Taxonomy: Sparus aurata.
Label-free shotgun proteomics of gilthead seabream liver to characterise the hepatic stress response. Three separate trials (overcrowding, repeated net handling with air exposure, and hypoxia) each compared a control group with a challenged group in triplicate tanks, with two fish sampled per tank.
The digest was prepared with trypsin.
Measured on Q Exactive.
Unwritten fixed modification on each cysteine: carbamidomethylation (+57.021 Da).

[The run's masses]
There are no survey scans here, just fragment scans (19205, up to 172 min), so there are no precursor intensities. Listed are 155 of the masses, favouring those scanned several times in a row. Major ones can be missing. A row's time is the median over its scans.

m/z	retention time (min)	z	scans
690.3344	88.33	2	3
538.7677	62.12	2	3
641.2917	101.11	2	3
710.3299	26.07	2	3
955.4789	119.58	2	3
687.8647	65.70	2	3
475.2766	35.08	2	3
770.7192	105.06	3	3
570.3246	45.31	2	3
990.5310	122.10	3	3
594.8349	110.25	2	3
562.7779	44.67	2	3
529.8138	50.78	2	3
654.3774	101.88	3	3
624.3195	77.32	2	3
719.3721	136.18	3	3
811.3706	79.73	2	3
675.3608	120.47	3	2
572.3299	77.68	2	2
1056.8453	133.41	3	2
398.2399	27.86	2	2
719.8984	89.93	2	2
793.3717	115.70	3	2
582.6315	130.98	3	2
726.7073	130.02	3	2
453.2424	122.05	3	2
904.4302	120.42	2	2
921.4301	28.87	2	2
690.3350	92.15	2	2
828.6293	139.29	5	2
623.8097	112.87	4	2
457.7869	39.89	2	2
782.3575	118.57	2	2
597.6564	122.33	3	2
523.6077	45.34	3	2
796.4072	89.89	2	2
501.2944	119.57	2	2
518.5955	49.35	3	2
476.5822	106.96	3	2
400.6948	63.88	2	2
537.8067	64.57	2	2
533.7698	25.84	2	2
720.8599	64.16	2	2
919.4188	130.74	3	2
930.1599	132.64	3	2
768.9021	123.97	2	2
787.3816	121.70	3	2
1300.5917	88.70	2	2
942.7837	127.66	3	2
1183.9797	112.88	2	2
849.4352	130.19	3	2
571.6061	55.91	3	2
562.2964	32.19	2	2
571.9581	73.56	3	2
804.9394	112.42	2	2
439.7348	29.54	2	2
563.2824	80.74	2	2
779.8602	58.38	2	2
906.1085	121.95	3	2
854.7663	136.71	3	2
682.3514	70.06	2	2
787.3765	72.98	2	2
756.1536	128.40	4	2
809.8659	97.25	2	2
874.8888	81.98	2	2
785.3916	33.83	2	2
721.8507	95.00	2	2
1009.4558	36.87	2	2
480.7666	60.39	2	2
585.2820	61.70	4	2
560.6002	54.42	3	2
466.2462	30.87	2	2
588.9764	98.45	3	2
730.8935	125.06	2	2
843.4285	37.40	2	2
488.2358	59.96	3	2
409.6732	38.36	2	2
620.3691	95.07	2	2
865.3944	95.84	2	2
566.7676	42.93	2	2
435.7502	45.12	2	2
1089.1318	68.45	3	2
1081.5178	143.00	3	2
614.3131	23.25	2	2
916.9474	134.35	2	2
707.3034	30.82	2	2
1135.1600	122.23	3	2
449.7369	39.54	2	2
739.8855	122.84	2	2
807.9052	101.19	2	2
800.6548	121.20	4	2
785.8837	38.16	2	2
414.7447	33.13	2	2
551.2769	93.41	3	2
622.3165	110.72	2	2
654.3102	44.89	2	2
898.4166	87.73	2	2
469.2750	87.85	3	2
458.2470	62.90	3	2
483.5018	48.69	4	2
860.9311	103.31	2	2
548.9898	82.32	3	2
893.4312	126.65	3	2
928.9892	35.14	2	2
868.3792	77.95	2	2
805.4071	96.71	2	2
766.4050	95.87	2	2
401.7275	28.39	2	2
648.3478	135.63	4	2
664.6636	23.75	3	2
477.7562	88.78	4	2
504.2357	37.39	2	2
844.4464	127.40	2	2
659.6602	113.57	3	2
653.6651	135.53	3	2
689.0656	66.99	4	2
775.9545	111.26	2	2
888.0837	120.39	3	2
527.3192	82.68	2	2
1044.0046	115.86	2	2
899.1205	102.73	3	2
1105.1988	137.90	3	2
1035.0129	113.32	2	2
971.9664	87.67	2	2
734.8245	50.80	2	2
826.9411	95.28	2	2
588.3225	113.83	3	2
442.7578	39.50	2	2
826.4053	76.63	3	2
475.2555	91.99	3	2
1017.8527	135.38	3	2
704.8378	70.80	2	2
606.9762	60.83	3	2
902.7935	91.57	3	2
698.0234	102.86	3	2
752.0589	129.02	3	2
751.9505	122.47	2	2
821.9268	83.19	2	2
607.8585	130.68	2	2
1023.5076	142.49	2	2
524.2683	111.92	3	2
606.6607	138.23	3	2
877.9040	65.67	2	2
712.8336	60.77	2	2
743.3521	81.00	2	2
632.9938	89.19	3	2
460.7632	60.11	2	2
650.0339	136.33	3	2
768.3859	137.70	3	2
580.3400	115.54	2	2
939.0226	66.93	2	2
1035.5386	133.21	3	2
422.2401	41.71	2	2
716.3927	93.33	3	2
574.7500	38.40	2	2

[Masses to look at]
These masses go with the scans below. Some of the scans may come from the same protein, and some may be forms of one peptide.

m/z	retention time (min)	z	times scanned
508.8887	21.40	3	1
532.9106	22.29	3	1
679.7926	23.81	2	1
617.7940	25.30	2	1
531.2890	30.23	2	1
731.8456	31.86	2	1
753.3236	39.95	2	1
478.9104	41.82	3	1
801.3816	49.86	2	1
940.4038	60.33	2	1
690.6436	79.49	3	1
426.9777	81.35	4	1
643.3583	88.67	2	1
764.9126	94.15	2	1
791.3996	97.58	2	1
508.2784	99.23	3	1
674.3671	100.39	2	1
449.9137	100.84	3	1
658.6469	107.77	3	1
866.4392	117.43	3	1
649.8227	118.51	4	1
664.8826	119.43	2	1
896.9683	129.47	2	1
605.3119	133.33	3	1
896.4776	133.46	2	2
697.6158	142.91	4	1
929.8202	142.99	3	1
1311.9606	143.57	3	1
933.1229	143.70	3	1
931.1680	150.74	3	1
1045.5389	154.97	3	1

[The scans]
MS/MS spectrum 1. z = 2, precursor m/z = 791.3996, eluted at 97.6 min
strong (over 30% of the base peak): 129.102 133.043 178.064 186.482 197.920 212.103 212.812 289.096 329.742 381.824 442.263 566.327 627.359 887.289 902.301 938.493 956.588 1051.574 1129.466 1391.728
Peptide matches:
#1 CQLEISFNTLQTK	fairly confident, 90%
Source protein: Actinin alpha 4 (ACTN4, A0A671WKF9)
Fragment assignments: [(938.493, "y8"), (1051.574, "y9 +I"), (289.096, "b2 +CQ"), (129.102, "y1-18"), (133.043, "a1")]

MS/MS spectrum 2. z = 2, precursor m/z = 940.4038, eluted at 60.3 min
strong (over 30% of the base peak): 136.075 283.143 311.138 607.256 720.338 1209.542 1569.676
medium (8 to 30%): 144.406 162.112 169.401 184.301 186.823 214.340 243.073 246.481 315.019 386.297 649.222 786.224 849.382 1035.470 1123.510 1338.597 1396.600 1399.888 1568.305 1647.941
Peptide matches:
#1 YFSSGESSSVELTDDEK	fairly confident, 90%
Source protein: 10-formyltetrahydrofolate dehydrogenase (ALDH1L2, A0A671WGF7)
Fragment assignments: [(607.256, "y5"), (720.338, "y6 +L"), (849.382, "y7 +E"), (1035.470, "y9 +SV"), (1209.542, "y11 +SS"), (1338.597, "y12 +E"), (1569.676, "y15 +SSG"), (311.138, "b2 +YF"), (283.143, "a2"), (136.075, "imm. Y")]

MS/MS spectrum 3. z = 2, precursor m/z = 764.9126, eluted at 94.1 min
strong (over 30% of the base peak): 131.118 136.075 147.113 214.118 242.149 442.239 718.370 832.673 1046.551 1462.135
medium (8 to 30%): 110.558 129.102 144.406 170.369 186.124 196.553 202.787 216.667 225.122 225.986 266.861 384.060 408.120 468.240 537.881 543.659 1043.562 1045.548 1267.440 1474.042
Peptide matches: unknown

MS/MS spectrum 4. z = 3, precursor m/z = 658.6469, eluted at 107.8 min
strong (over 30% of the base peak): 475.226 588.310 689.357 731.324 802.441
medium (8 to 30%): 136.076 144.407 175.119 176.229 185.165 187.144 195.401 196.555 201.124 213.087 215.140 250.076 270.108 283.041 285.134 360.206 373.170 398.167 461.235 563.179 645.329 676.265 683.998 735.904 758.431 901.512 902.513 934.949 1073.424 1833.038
Peptide matches: none found

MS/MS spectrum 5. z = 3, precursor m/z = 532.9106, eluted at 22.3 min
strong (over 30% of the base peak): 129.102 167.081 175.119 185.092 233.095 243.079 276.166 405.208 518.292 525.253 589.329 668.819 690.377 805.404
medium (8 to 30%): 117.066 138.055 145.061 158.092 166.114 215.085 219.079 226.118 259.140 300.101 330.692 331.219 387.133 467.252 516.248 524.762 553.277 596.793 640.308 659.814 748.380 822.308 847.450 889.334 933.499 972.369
Peptide matches:
#1 EMGSSGDKDTALETR	confident, 99%
Source protein: Bifunctional purine biosynthesis protein ATIC (ATIC, A0A671WYC6)
Fragment assignments: [(175.119, "y1 +R"), (276.166, "y2 +T"), (405.208, "y3 +E"), (518.292, "y4 +L"), (589.329, "y5 +A"), (690.377, "y6 +T"), (805.404, "y7 +D"), (933.499, "y8 +K"), (467.252, "y8^2+"), (524.762, "y9^2+ +D"), (553.277, "y10^2+ +G"), (596.793, "y11^2+ +S"), (640.308, "y12^2+ +S"), (668.819, "y13^2+ +G"), (158.092, "y1-17"), (259.140, "y2-17"), (516.248, "y9-17^2+"), (659.814, "y13-18^2+"), (243.079, "b2-18"), (300.101, "b3-18"), (387.133, "b4-18"), (889.334, "b9-18"), (233.095, "a2"), (117.066, "internal GS-28"), (145.061, "internal GS")]

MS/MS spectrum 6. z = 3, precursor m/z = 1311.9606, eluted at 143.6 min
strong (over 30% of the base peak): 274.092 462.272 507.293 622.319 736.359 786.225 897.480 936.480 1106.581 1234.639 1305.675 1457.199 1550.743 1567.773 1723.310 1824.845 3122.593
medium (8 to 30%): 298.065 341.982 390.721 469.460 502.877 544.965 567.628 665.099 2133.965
Peptide matches:
#1 GVLGYTEDSVVSSDFIGDTHSSIFDAGAGISLNDNFVK	tentative, 60%
Source protein: Glyceraldehyde-3-phosphate dehydrogenase (GAPDHS, A0A671WFH9), if the peptide is right
Fragment assignments: [(507.293, "y4"), (622.319, "y5 +D"), (736.359, "y6 +N"), (936.480, "y8 +SL"), (1106.581, "y10 +GI"), (1234.639, "y12 +GA"), (1305.675, "y13 +A"), (1567.773, "y15 +FD"), (1457.199, "y28^2+"), (1550.743, "y15-17")]

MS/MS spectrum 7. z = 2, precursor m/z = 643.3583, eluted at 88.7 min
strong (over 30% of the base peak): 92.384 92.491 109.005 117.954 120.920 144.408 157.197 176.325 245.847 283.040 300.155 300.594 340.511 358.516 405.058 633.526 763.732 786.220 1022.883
Peptide matches: unidentified

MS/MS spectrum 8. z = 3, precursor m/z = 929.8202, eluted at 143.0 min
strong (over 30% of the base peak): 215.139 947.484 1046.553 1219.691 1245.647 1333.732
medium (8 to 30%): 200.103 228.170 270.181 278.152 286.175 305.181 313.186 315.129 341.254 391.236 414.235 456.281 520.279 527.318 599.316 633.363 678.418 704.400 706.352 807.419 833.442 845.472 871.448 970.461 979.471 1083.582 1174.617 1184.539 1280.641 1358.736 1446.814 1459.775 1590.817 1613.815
Peptide matches:
#1 VKLDEFITHNMTLAQVNEAIELMK	confident, 99%
Source protein: Alcohol dehydrogenase 1 (LOC115566466, A0A671WN04)
Fragment assignments: [(278.152, "y2 +MK"), (391.236, "y3 +L"), (520.279, "y4 +E"), (633.363, "y5 +I"), (704.400, "y6 +A"), (833.442, "y7 +E"), (947.484, "y8 +N"), (1046.553, "y9 +V"), (1174.617, "y10 +Q"), (1245.647, "y11 +A"), (1358.736, "y12 +L"), (1459.775, "y13 +T"), (1590.817, "y14 +M"), (1280.641, "y22^2+"), (228.170, "b2 +VK"), (341.254, "b3 +L"), (456.281, "b4 +D"), (845.472, "b7 +EFI"), (1083.582, "b9 +TH"), (599.316, "b10^2+ +N"), (807.419, "b14^2+"), (871.448, "b15^2+ +Q"), (414.235, "b7-18^2+"), (706.352, "b12-18^2+"), (200.103, "internal AQ"), (215.139, "internal IT"), (286.175, "internal TLA"), (313.186, "internal LAQ"), (315.129, "internal NEA")]

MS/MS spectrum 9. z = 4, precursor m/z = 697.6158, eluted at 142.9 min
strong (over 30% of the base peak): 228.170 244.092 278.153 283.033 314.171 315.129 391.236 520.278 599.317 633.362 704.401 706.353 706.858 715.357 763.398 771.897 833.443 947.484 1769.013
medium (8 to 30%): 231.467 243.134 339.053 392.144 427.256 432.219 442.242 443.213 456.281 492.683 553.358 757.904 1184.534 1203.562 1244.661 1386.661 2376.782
The same neutral mass as scan 8, in a different charge state and at about the same time. The peaks in common include that scan's b10^2+, y2, y3, y4, y5, y6, y7 and y8.
Peptide matches:
#1 VKLDEFITHNMTLAQVNEAIELMK	confident, 99%
Source protein: Alcohol dehydrogenase 1 (LOC115566466, A0A671WN04)
Fragment assignments: [(278.153, "y2 +MK"), (391.236, "y3 +L"), (520.278, "y4 +E"), (633.362, "y5 +I"), (704.401, "y6 +A"), (833.443, "y7 +E"), (947.484, "y8 +N"), (228.170, "b2 +VK"), (456.281, "b4 +LD"), (599.317, "b10^2+"), (715.357, "b12^2+ +MT"), (771.897, "b13^2+ +L"), (706.353, "b12-18^2+"), (243.134, "internal IE"), (244.092, "internal NE"), (314.171, "internal EAI"), (315.129, "internal NEA"), (392.144, "internal DEF"), (427.256, "internal AIEL"), (443.213, "internal EAIE"), (706.858, "b12-18^2+ iso1")]

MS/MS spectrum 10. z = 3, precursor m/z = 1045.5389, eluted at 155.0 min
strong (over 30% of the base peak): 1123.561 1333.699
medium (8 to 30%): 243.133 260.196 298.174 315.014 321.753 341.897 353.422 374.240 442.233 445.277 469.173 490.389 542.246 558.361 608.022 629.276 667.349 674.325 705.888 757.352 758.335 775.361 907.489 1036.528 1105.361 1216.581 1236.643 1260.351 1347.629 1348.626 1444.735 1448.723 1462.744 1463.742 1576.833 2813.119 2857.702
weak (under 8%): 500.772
Peptide matches:
#1 TSLLDNMIGVGDMVLLEPLSEDSFIANLK	fairly confident, 90%
Source protein: Unconventional myosin-Ib (MYO1B, A0A671UZT9)
Fragment assignments: [(260.196, "y2 +LK"), (374.240, "y3 +N"), (445.277, "y4 +A"), (558.361, "y5 +I"), (907.489, "y8 +DSF"), (1036.528, "y9 +E"), (1123.561, "y10 +S"), (1236.643, "y11 +L"), (1333.699, "y12 +P"), (667.349, "y12^2+"), (1462.744, "y13 +E"), (775.361, "b7"), (1216.581, "b12"), (1347.629, "b13 +M"), (1444.735, "y13-18"), (757.352, "b7-18"), (758.335, "b7-17"), (243.133, "internal LE"), (298.174, "internal PLS"), (542.246, "internal PLSED"), (629.276, "internal PLSEDS"), (1348.626, "b13 iso1"), (1463.742, "y13 iso1")]

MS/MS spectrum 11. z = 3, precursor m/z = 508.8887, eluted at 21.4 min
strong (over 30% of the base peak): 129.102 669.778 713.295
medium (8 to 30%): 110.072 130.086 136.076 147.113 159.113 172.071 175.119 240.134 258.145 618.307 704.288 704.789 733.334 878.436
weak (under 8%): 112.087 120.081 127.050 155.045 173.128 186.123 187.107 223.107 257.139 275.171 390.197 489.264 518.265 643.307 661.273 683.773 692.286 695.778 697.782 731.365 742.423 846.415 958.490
Peptide matches: no peptide assigned

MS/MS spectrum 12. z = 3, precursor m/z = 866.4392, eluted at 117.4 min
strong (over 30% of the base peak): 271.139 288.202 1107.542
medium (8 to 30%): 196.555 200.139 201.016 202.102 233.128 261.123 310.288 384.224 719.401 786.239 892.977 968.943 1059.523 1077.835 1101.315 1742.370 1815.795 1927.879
Peptide matches:
#1 GVNLPGCDLIGLQAVSERDEADLR	tentative, 60%
Source protein: Pyruvate kinase (PKLR, A0A671X2A5), if the peptide is right
Fragment assignments: [(288.202, "y2 +LR"), (892.977, "y16^2+"), (1107.542, "y20^2+"), (271.139, "b3 +GVN"), (384.224, "b4 +L")]

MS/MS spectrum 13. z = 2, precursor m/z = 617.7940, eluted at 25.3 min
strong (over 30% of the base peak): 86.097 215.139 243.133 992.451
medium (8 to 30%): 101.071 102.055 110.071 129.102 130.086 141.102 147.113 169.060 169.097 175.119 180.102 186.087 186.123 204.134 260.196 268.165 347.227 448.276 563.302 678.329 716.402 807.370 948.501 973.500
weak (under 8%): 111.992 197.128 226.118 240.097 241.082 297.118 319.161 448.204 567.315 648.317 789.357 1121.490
Peptide matches:
#1 LEGQEDDTSLK	confident, 99%
Source protein: Phosphatase, orphan 2 (PHOSPHO2, A0A671TI33)
Fragment assignments: [(147.113, "y1 +K"), (260.196, "y2 +L"), (347.227, "y3 +S"), (448.276, "y4 +T"), (563.302, "y5 +D"), (678.329, "y6 +D"), (807.370, "y7 +E"), (992.451, "y9 +GQ"), (1121.490, "y10 +E"), (243.133, "b2 +LE"), (129.102, "y1-18"), (130.086, "y1-17"), (789.357, "y7-18"), (215.139, "a2"), (186.087, "internal GQ"), (86.097, "imm. L/I"), (101.071, "imm. Q"), (102.055, "imm. E")]

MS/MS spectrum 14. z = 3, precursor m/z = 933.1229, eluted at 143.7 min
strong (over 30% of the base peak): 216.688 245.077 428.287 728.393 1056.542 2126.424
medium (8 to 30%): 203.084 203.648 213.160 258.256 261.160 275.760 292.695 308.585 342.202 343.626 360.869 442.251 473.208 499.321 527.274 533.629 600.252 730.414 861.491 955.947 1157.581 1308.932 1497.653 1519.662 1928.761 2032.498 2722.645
Peptide matches:
#1 IVEFLQSYDEITAMTGDGVNDAPALK	fairly confident, 90%
Source protein: Calcium-transporting ATPase (ATP2A2, A0A671UQP5)
Fragment assignments: [(428.287, "y4"), (499.321, "y5 +A"), (728.393, "y7 +ND"), (1157.581, "y12"), (213.160, "b2 +IV"), (342.202, "b3 +E"), (730.414, "b6 +FLQ")]

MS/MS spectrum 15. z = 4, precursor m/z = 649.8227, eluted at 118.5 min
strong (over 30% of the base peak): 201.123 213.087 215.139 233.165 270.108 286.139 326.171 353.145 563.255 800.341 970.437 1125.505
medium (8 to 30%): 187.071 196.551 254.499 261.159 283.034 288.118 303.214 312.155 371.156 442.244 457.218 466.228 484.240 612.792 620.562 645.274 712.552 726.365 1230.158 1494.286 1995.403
Peptide matches:
#1 LFPGDTILETGEVVPDLPESHGHH	tentative, 60%
Source protein: NADH dehydrogenase [ubiquinone] 1 beta subcomplex subunit 6 (NDUFB6, A0A0F6MWZ9), if the peptide is right
Fragment assignments: [(800.341, "y7"), (457.218, "y8^2+ +L"), (1125.505, "y10 +PD"), (563.255, "y10^2+"), (612.792, "y11^2+ +V"), (261.159, "b2 +LF"), (233.165, "a2"), (270.108, "internal PGD"), (286.139, "internal GEV"), (288.118, "internal ETG"), (312.155, "internal VPD"), (326.171, "internal PDL"), (371.156, "internal PGDT"), (484.240, "internal PGDTI"), (645.274, "internal PESHGH")]

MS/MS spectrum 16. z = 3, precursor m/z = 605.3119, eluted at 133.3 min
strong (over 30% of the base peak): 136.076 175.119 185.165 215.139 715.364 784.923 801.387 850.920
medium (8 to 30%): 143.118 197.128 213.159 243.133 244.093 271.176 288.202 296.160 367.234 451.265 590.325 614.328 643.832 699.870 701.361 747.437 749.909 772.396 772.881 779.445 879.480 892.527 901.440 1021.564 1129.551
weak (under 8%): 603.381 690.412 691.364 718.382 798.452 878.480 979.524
Peptide matches:
#1 IVGDLAQFMVQNSLTR with a sodium ion in place of a proton (+21.982 Da); the site is not settled	tentative, 40%
Source protein: Pyruvate carboxylase (PC, A0A671YZ76), if the peptide is right
Fragment assignments: [(175.119, "y1 +R"), (590.325, "y5"), (718.382, "y6 +Q"), (772.881, "y13^2+"), (801.387, "y14^2+ +G"), (850.920, "y15^2+ +V"), (213.159, "b2 +IV"), (701.361, "b7-18"), (185.165, "a2")]

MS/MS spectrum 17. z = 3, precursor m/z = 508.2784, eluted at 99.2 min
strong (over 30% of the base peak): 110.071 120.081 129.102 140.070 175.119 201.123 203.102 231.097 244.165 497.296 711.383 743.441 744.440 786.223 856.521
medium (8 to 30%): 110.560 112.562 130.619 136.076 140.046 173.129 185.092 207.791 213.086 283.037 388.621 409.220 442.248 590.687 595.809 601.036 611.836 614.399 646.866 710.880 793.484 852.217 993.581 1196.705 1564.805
Peptide matches:
#1 TELDAHLENLLVR	confident, 99%
Source protein: Endophilin-B1 (SH3GLB1, A0A671UJG0)
Fragment assignments: [(175.119, "y1 +R"), (614.399, "y5"), (743.441, "y6 +E"), (856.521, "y7 +L"), (993.581, "y8 +H"), (497.296, "y8^2+"), (646.866, "y11^2+ +LDA"), (711.383, "y12^2+ +E"), (231.097, "b2 +TE"), (213.086, "b2-18"), (203.102, "a2"), (110.071, "imm. H")]

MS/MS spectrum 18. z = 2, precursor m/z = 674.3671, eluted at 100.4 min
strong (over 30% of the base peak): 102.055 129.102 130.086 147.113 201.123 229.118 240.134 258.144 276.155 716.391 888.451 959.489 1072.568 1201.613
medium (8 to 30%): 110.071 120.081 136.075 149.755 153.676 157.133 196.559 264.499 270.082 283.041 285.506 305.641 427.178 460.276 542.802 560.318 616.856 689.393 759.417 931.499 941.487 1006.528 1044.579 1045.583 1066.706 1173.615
Peptide matches:
#1 DLLNRFEALEK	confident, 99%
Source protein: glutathione transferase (GSTM3, A0A671TME4)
Fragment assignments: [(147.113, "y1 +K"), (276.155, "y2 +E"), (460.276, "y4 +AL"), (1006.528, "y8"), (560.318, "y9^2+ +L"), (616.856, "y10^2+ +L"), (229.118, "b2 +DL"), (759.417, "b6"), (888.451, "b7 +E"), (959.489, "b8 +A"), (1072.568, "b9 +L"), (1201.613, "b10 +E"), (129.102, "y1-18"), (130.086, "y1-17"), (258.144, "y2-18"), (941.487, "b8-18"), (201.123, "a2"), (931.499, "a8"), (1044.579, "a9"), (102.055, "imm. E"), (120.081, "imm. F"), (1045.583, "a9 iso1")]

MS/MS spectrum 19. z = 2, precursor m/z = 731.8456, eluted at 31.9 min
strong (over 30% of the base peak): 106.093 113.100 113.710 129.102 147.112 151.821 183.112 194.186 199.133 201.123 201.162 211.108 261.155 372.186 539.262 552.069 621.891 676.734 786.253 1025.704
Peptide matches: none found

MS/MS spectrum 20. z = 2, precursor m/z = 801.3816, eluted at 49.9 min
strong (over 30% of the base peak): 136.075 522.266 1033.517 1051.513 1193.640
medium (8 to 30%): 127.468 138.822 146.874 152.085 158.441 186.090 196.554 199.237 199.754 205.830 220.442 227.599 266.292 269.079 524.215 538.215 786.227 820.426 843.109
Peptide matches:
#1 SSYGGVGSSGAAVGGGGFK	tentative, 60%
Source protein: Keratin, type II cytoskeletal 8-like (LOC115583920, A0A671XHD7) (or a close relative), if the peptide is right
Fragment assignments: [(522.266, "y6"), (820.426, "y10"), (1051.513, "y13 +GSS"), (1033.517, "y13-18"), (136.075, "imm. Y")]

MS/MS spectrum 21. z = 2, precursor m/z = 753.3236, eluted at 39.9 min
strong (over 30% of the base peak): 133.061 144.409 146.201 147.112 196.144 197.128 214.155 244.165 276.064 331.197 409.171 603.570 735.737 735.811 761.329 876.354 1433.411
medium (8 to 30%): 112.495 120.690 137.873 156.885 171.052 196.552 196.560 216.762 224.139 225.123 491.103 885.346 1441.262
Peptide matches:
#1 QIDCLDGEDESPK	fairly confident, 90%
Source protein: trypsin (LOC115589972, A0A671UCY9)
Fragment assignments: [(147.112, "y1 +K"), (244.165, "y2 +P"), (331.197, "y3 +S"), (761.329, "y7"), (876.354, "y8 +D"), (224.139, "b2-18"), (225.123, "b2-17"), (214.155, "a2")]

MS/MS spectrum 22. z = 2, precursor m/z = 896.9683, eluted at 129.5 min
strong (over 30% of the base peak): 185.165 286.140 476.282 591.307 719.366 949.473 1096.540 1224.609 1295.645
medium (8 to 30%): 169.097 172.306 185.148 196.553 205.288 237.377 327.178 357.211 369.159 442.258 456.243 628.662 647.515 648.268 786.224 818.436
Peptide matches:
#1 IVGDLAQFMVQN(deam)SLTR	confident, 98%
Source protein: Pyruvate carboxylase (PC, A0A671YZ76)
Fragment assignments: [(476.282, "y4"), (591.307, "y5 +N(deam)"), (719.366, "y6 +Q"), (818.436, "y7 +V"), (949.473, "y8 +M"), (1096.540, "y9 +F"), (1224.609, "y10 +Q"), (1295.645, "y11 +A"), (185.165, "a2"), (286.140, "internal GDL")]

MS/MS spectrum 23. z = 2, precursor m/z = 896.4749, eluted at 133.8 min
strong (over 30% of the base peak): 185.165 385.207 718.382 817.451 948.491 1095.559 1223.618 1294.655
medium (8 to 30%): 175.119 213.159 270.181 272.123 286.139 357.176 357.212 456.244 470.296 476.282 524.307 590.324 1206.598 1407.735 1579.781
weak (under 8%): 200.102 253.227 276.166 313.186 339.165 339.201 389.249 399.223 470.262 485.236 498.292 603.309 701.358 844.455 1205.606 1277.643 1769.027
Relative to scan 22, the neutral mass is about 0.99 Da lighter. The peaks in common include scan 22's y4. Moved by the same mass: scan 22's y5 to 590.324, y6 to 718.382, y7 to 817.451, y8 to 948.491, y9 to 1095.559.
Peptide matches:
#1 IVGDLAQFMVQNSLTR	confident, 99%
Source protein: Pyruvate carboxylase (PC, A0A671YZ76)
Fragment assignments: [(175.119, "y1 +R"), (276.166, "y2 +T"), (389.249, "y3 +L"), (476.282, "y4 +S"), (590.324, "y5 +N"), (718.382, "y6 +Q"), (817.451, "y7 +V"), (948.491, "y8 +M"), (1095.559, "y9 +F"), (1223.618, "y10 +Q"), (1294.655, "y11 +A"), (1407.735, "y12 +L"), (1579.781, "y14 +GD"), (213.159, "b2 +IV"), (270.181, "b3 +G"), (385.207, "b4 +D"), (498.292, "b5 +L"), (844.455, "b8 +AQF"), (701.358, "y6-17"), (1205.606, "y10-18"), (1206.598, "y10-17"), (603.309, "y10-18^2+"), (185.165, "a2"), (357.212, "a4"), (470.296, "a5"), (200.102, "internal AQ"), (272.123, "internal VGD"), (286.139, "internal GDL"), (313.186, "internal LAQ"), (357.176, "internal GDLA")]

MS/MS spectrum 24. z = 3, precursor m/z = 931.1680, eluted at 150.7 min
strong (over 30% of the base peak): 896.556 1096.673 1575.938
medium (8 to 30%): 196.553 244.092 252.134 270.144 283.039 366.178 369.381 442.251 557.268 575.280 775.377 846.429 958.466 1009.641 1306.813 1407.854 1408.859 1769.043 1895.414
Peptide matches:
#1 (ac)-SEPATNPAATSFPAPTISLPLGLEVLR	tentative, 60%
Source protein: Mal, T cell differentiation protein 2 (MAL2, A0A671XQ14), if the peptide is right
Fragment assignments: [(896.556, "y8"), (1009.641, "y9 +L"), (1096.673, "y10 +S"), (1407.854, "y13 +PTI"), (1575.938, "y15 +PA"), (252.134, "internal PAT-18"), (270.144, "internal PAT"), (575.280, "internal PAATSF"), (1408.859, "y13 iso1")]

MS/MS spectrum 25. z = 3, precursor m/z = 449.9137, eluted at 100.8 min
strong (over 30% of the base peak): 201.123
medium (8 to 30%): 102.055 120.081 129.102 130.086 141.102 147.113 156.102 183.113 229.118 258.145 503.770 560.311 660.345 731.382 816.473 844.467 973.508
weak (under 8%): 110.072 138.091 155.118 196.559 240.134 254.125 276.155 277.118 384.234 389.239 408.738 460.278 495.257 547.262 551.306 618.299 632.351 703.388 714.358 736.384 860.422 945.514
The same neutral mass as scan 18, in a different charge state and at about the same time. Shared peaks include that scan's b2, y1, y2, y4 and y9^2+.
Peptide matches:
#1 DLLNRFEALEK	confident, 99%
Source protein: glutathione transferase (GSTM3, A0A671TME4)
Fragment assignments: [(147.113, "y1 +K"), (276.155, "y2 +E"), (389.239, "y3 +L"), (460.278, "y4 +A"), (736.384, "y6 +FE"), (503.770, "y8^2+ +NR"), (560.311, "y9^2+ +L"), (229.118, "b2 +DL"), (129.102, "y1-18"), (130.086, "y1-17"), (258.145, "y2-18"), (495.257, "y8-17^2+"), (551.306, "y9-18^2+"), (201.123, "a2"), (277.118, "internal FE"), (384.234, "internal LNR"), (547.262, "internal NRFE"), (102.055, "imm. E"), (120.081, "imm. F")]

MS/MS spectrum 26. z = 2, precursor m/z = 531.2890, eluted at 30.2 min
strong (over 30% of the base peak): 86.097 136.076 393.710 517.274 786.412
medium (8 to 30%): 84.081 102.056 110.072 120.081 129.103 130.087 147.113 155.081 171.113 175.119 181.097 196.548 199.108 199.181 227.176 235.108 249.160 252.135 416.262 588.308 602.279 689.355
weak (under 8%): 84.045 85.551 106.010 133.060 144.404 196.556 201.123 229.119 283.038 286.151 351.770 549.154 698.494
Peptide matches: no confident match

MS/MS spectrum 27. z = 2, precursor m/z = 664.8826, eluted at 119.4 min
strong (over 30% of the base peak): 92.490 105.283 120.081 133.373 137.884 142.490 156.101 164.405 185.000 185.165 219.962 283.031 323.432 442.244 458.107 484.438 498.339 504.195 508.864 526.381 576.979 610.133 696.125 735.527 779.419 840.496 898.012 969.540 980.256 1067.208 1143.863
Peptide matches:
#1 IVFEGGIDPLLR	fairly confident, 90%
Source protein: Myeloid-specific peroxidase (mpx, A0A671YI18)
Fragment assignments: [(498.339, "y4"), (840.496, "y8"), (969.540, "y9 +E"), (185.165, "a2"), (120.081, "imm. F")]

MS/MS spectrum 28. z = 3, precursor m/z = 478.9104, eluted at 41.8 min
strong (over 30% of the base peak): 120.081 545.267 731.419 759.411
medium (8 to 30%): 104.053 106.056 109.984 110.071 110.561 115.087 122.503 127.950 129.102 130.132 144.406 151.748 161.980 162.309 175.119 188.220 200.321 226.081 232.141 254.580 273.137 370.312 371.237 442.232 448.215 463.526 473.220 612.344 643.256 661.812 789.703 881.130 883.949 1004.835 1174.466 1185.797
Peptide matches:
#1 LSSRPAFMPSEGR	confident, 99%
Source protein: Actinin alpha 4 (ACTN4, A0A671WKF9)
Fragment assignments: [(175.119, "y1 +R"), (232.141, "y2 +G"), (448.215, "y4 +SE"), (545.267, "y5 +P"), (273.137, "y5^2+"), (612.344, "b6"), (759.411, "b7 +F"), (731.419, "a7"), (104.053, "imm. M"), (120.081, "imm. F")]

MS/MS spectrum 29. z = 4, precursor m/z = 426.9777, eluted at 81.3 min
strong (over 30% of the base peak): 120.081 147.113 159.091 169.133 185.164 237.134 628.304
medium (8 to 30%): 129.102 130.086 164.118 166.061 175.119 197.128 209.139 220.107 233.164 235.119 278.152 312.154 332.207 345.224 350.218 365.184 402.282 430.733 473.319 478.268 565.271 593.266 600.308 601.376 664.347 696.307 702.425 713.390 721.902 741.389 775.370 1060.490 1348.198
Peptide matches:
#1 VLVHPVDGSHWLSMK	fairly confident, 90%
Source protein: UDP-glucuronosyltransferase (UGT1A1, A0A671XNX3)
Fragment assignments: [(147.113, "y1 +K"), (278.152, "y2 +M"), (365.184, "y3 +S"), (478.268, "y4 +L"), (664.347, "y5 +W"), (1060.490, "y9"), (129.102, "y1-18"), (130.086, "y1-17"), (185.164, "a2"), (312.154, "internal PVD"), (350.218, "internal LVH"), (593.266, "internal PVDGSH"), (159.091, "imm. W")]

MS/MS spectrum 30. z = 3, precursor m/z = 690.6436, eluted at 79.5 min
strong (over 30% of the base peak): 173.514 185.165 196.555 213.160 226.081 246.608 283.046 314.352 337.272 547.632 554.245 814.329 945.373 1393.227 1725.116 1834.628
Peptide matches:
#1 VLAVNQENEQMMEDYEK	fairly confident, 90%
Source protein: Actinin alpha 4 (ACTN4, A0A671WKF9)
Fragment assignments: [(554.245, "y4"), (814.329, "y6 +ME"), (945.373, "y7 +M"), (213.160, "b2 +VL"), (185.165, "a2")]

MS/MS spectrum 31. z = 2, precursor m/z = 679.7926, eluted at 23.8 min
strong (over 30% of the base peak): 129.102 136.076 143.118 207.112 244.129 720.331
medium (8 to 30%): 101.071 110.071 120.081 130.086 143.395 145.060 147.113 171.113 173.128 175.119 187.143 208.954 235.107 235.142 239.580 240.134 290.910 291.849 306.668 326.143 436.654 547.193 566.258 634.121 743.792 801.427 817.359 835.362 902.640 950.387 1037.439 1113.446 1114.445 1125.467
Peptide matches:
#1 SFSGYGGHGMSSGK	fairly confident, 90%
Source protein: Keratin, type II cytoskeletal 8-like (LOC115583920, A0A671XHD7) (or a close relative)
Fragment assignments: [(147.113, "y1 +K"), (566.258, "y6"), (817.359, "y9 +GGH"), (1037.439, "y11 +GY"), (235.107, "b2 +SF"), (129.102, "y1-18"), (130.086, "y1-17"), (207.112, "a2"), (110.071, "imm. H"), (120.081, "imm. F"), (136.076, "imm. Y")]

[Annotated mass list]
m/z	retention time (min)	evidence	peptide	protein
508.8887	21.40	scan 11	unassigned	-
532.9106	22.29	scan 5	EMGSSGDKDTALETR	ATIC
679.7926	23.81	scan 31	SFSGYGGHGMSSGK	Keratin, type II cytoskeletal 8-like (A0A671XHD7) (or a close relative)
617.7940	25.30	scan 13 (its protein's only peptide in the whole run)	LEGQEDDTSLK	PHOSPHO2 (rests on one peptide)
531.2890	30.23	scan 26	unassigned	-
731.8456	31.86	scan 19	unassigned	-
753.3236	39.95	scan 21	QIDCLDGEDESPK	trypsin (A0A671UCY9)
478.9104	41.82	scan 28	LSSRPAFMPSEGR	ACTN4
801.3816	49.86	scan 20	SSYGGVGSSGAAVGGGGFK (uncertain)	Keratin, type II cytoskeletal 8-like (A0A671XHD7) (or a close relative), if the peptide is right
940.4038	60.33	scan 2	YFSSGESSSVELTDDEK	ALDH1L2
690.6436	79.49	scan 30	VLAVNQENEQMMEDYEK	ACTN4
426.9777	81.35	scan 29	VLVHPVDGSHWLSMK	UGT1A1
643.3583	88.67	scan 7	unassigned	-
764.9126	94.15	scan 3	unassigned	-
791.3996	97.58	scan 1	CQLEISFNTLQTK	ACTN4
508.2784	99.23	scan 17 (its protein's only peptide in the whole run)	TELDAHLENLLVR	SH3GLB1 (rests on one peptide)
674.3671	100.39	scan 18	DLLNRFEALEK	GSTM3
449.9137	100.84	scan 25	DLLNRFEALEK	GSTM3
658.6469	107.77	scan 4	unassigned	-
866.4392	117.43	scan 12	GVNLPGCDLIGLQAVSERDEADLR (uncertain)	PKLR, if the peptide is right
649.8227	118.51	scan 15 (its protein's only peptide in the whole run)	LFPGDTILETGEVVPDLPESHGHH (uncertain)	NDUFB6, if the peptide is right (rests on one peptide)
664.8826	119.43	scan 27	IVFEGGIDPLLR	mpx
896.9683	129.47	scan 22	IVGDLAQFMVQN(deam)SLTR	Pyruvate carboxylase (A0A671YZ76)
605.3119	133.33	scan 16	IVGDLAQFMVQNSLTR + a sodium ion in place of a proton (+21.982 Da) (site open) (only a guess)	Pyruvate carboxylase (A0A671YZ76), if the peptide is right
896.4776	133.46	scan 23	IVGDLAQFMVQNSLTR	Pyruvate carboxylase (A0A671YZ76)
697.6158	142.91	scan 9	VKLDEFITHNMTLAQVNEAIELMK	Alcohol dehydrogenase 1 (A0A671WN04)
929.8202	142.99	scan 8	VKLDEFITHNMTLAQVNEAIELMK	Alcohol dehydrogenase 1 (A0A671WN04)
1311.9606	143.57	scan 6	GVLGYTEDSVVSSDFIGDTHSSIFDAGAGISLNDNFVK (uncertain)	GAPDHS, if the peptide is right
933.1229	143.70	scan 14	IVEFLQSYDEITAMTGDGVNDAPALK	ATP2A2
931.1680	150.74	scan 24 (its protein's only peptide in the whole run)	(ac)-SEPATNPAATSFPAPTISLPLGLEVLR (uncertain)	MAL2, if the peptide is right (rests on one peptide)
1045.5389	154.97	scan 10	TSLLDNMIGVGDMVLLEPLSEDSFIANLK	MYO1B

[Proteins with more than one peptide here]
- Scans 1, 28 and 30: 3 peptides of Actinin alpha 4 (ACTN4, A0A671WKF9). These scans cover residues 252-268, 319-331 and 334-346 of its 814 residues.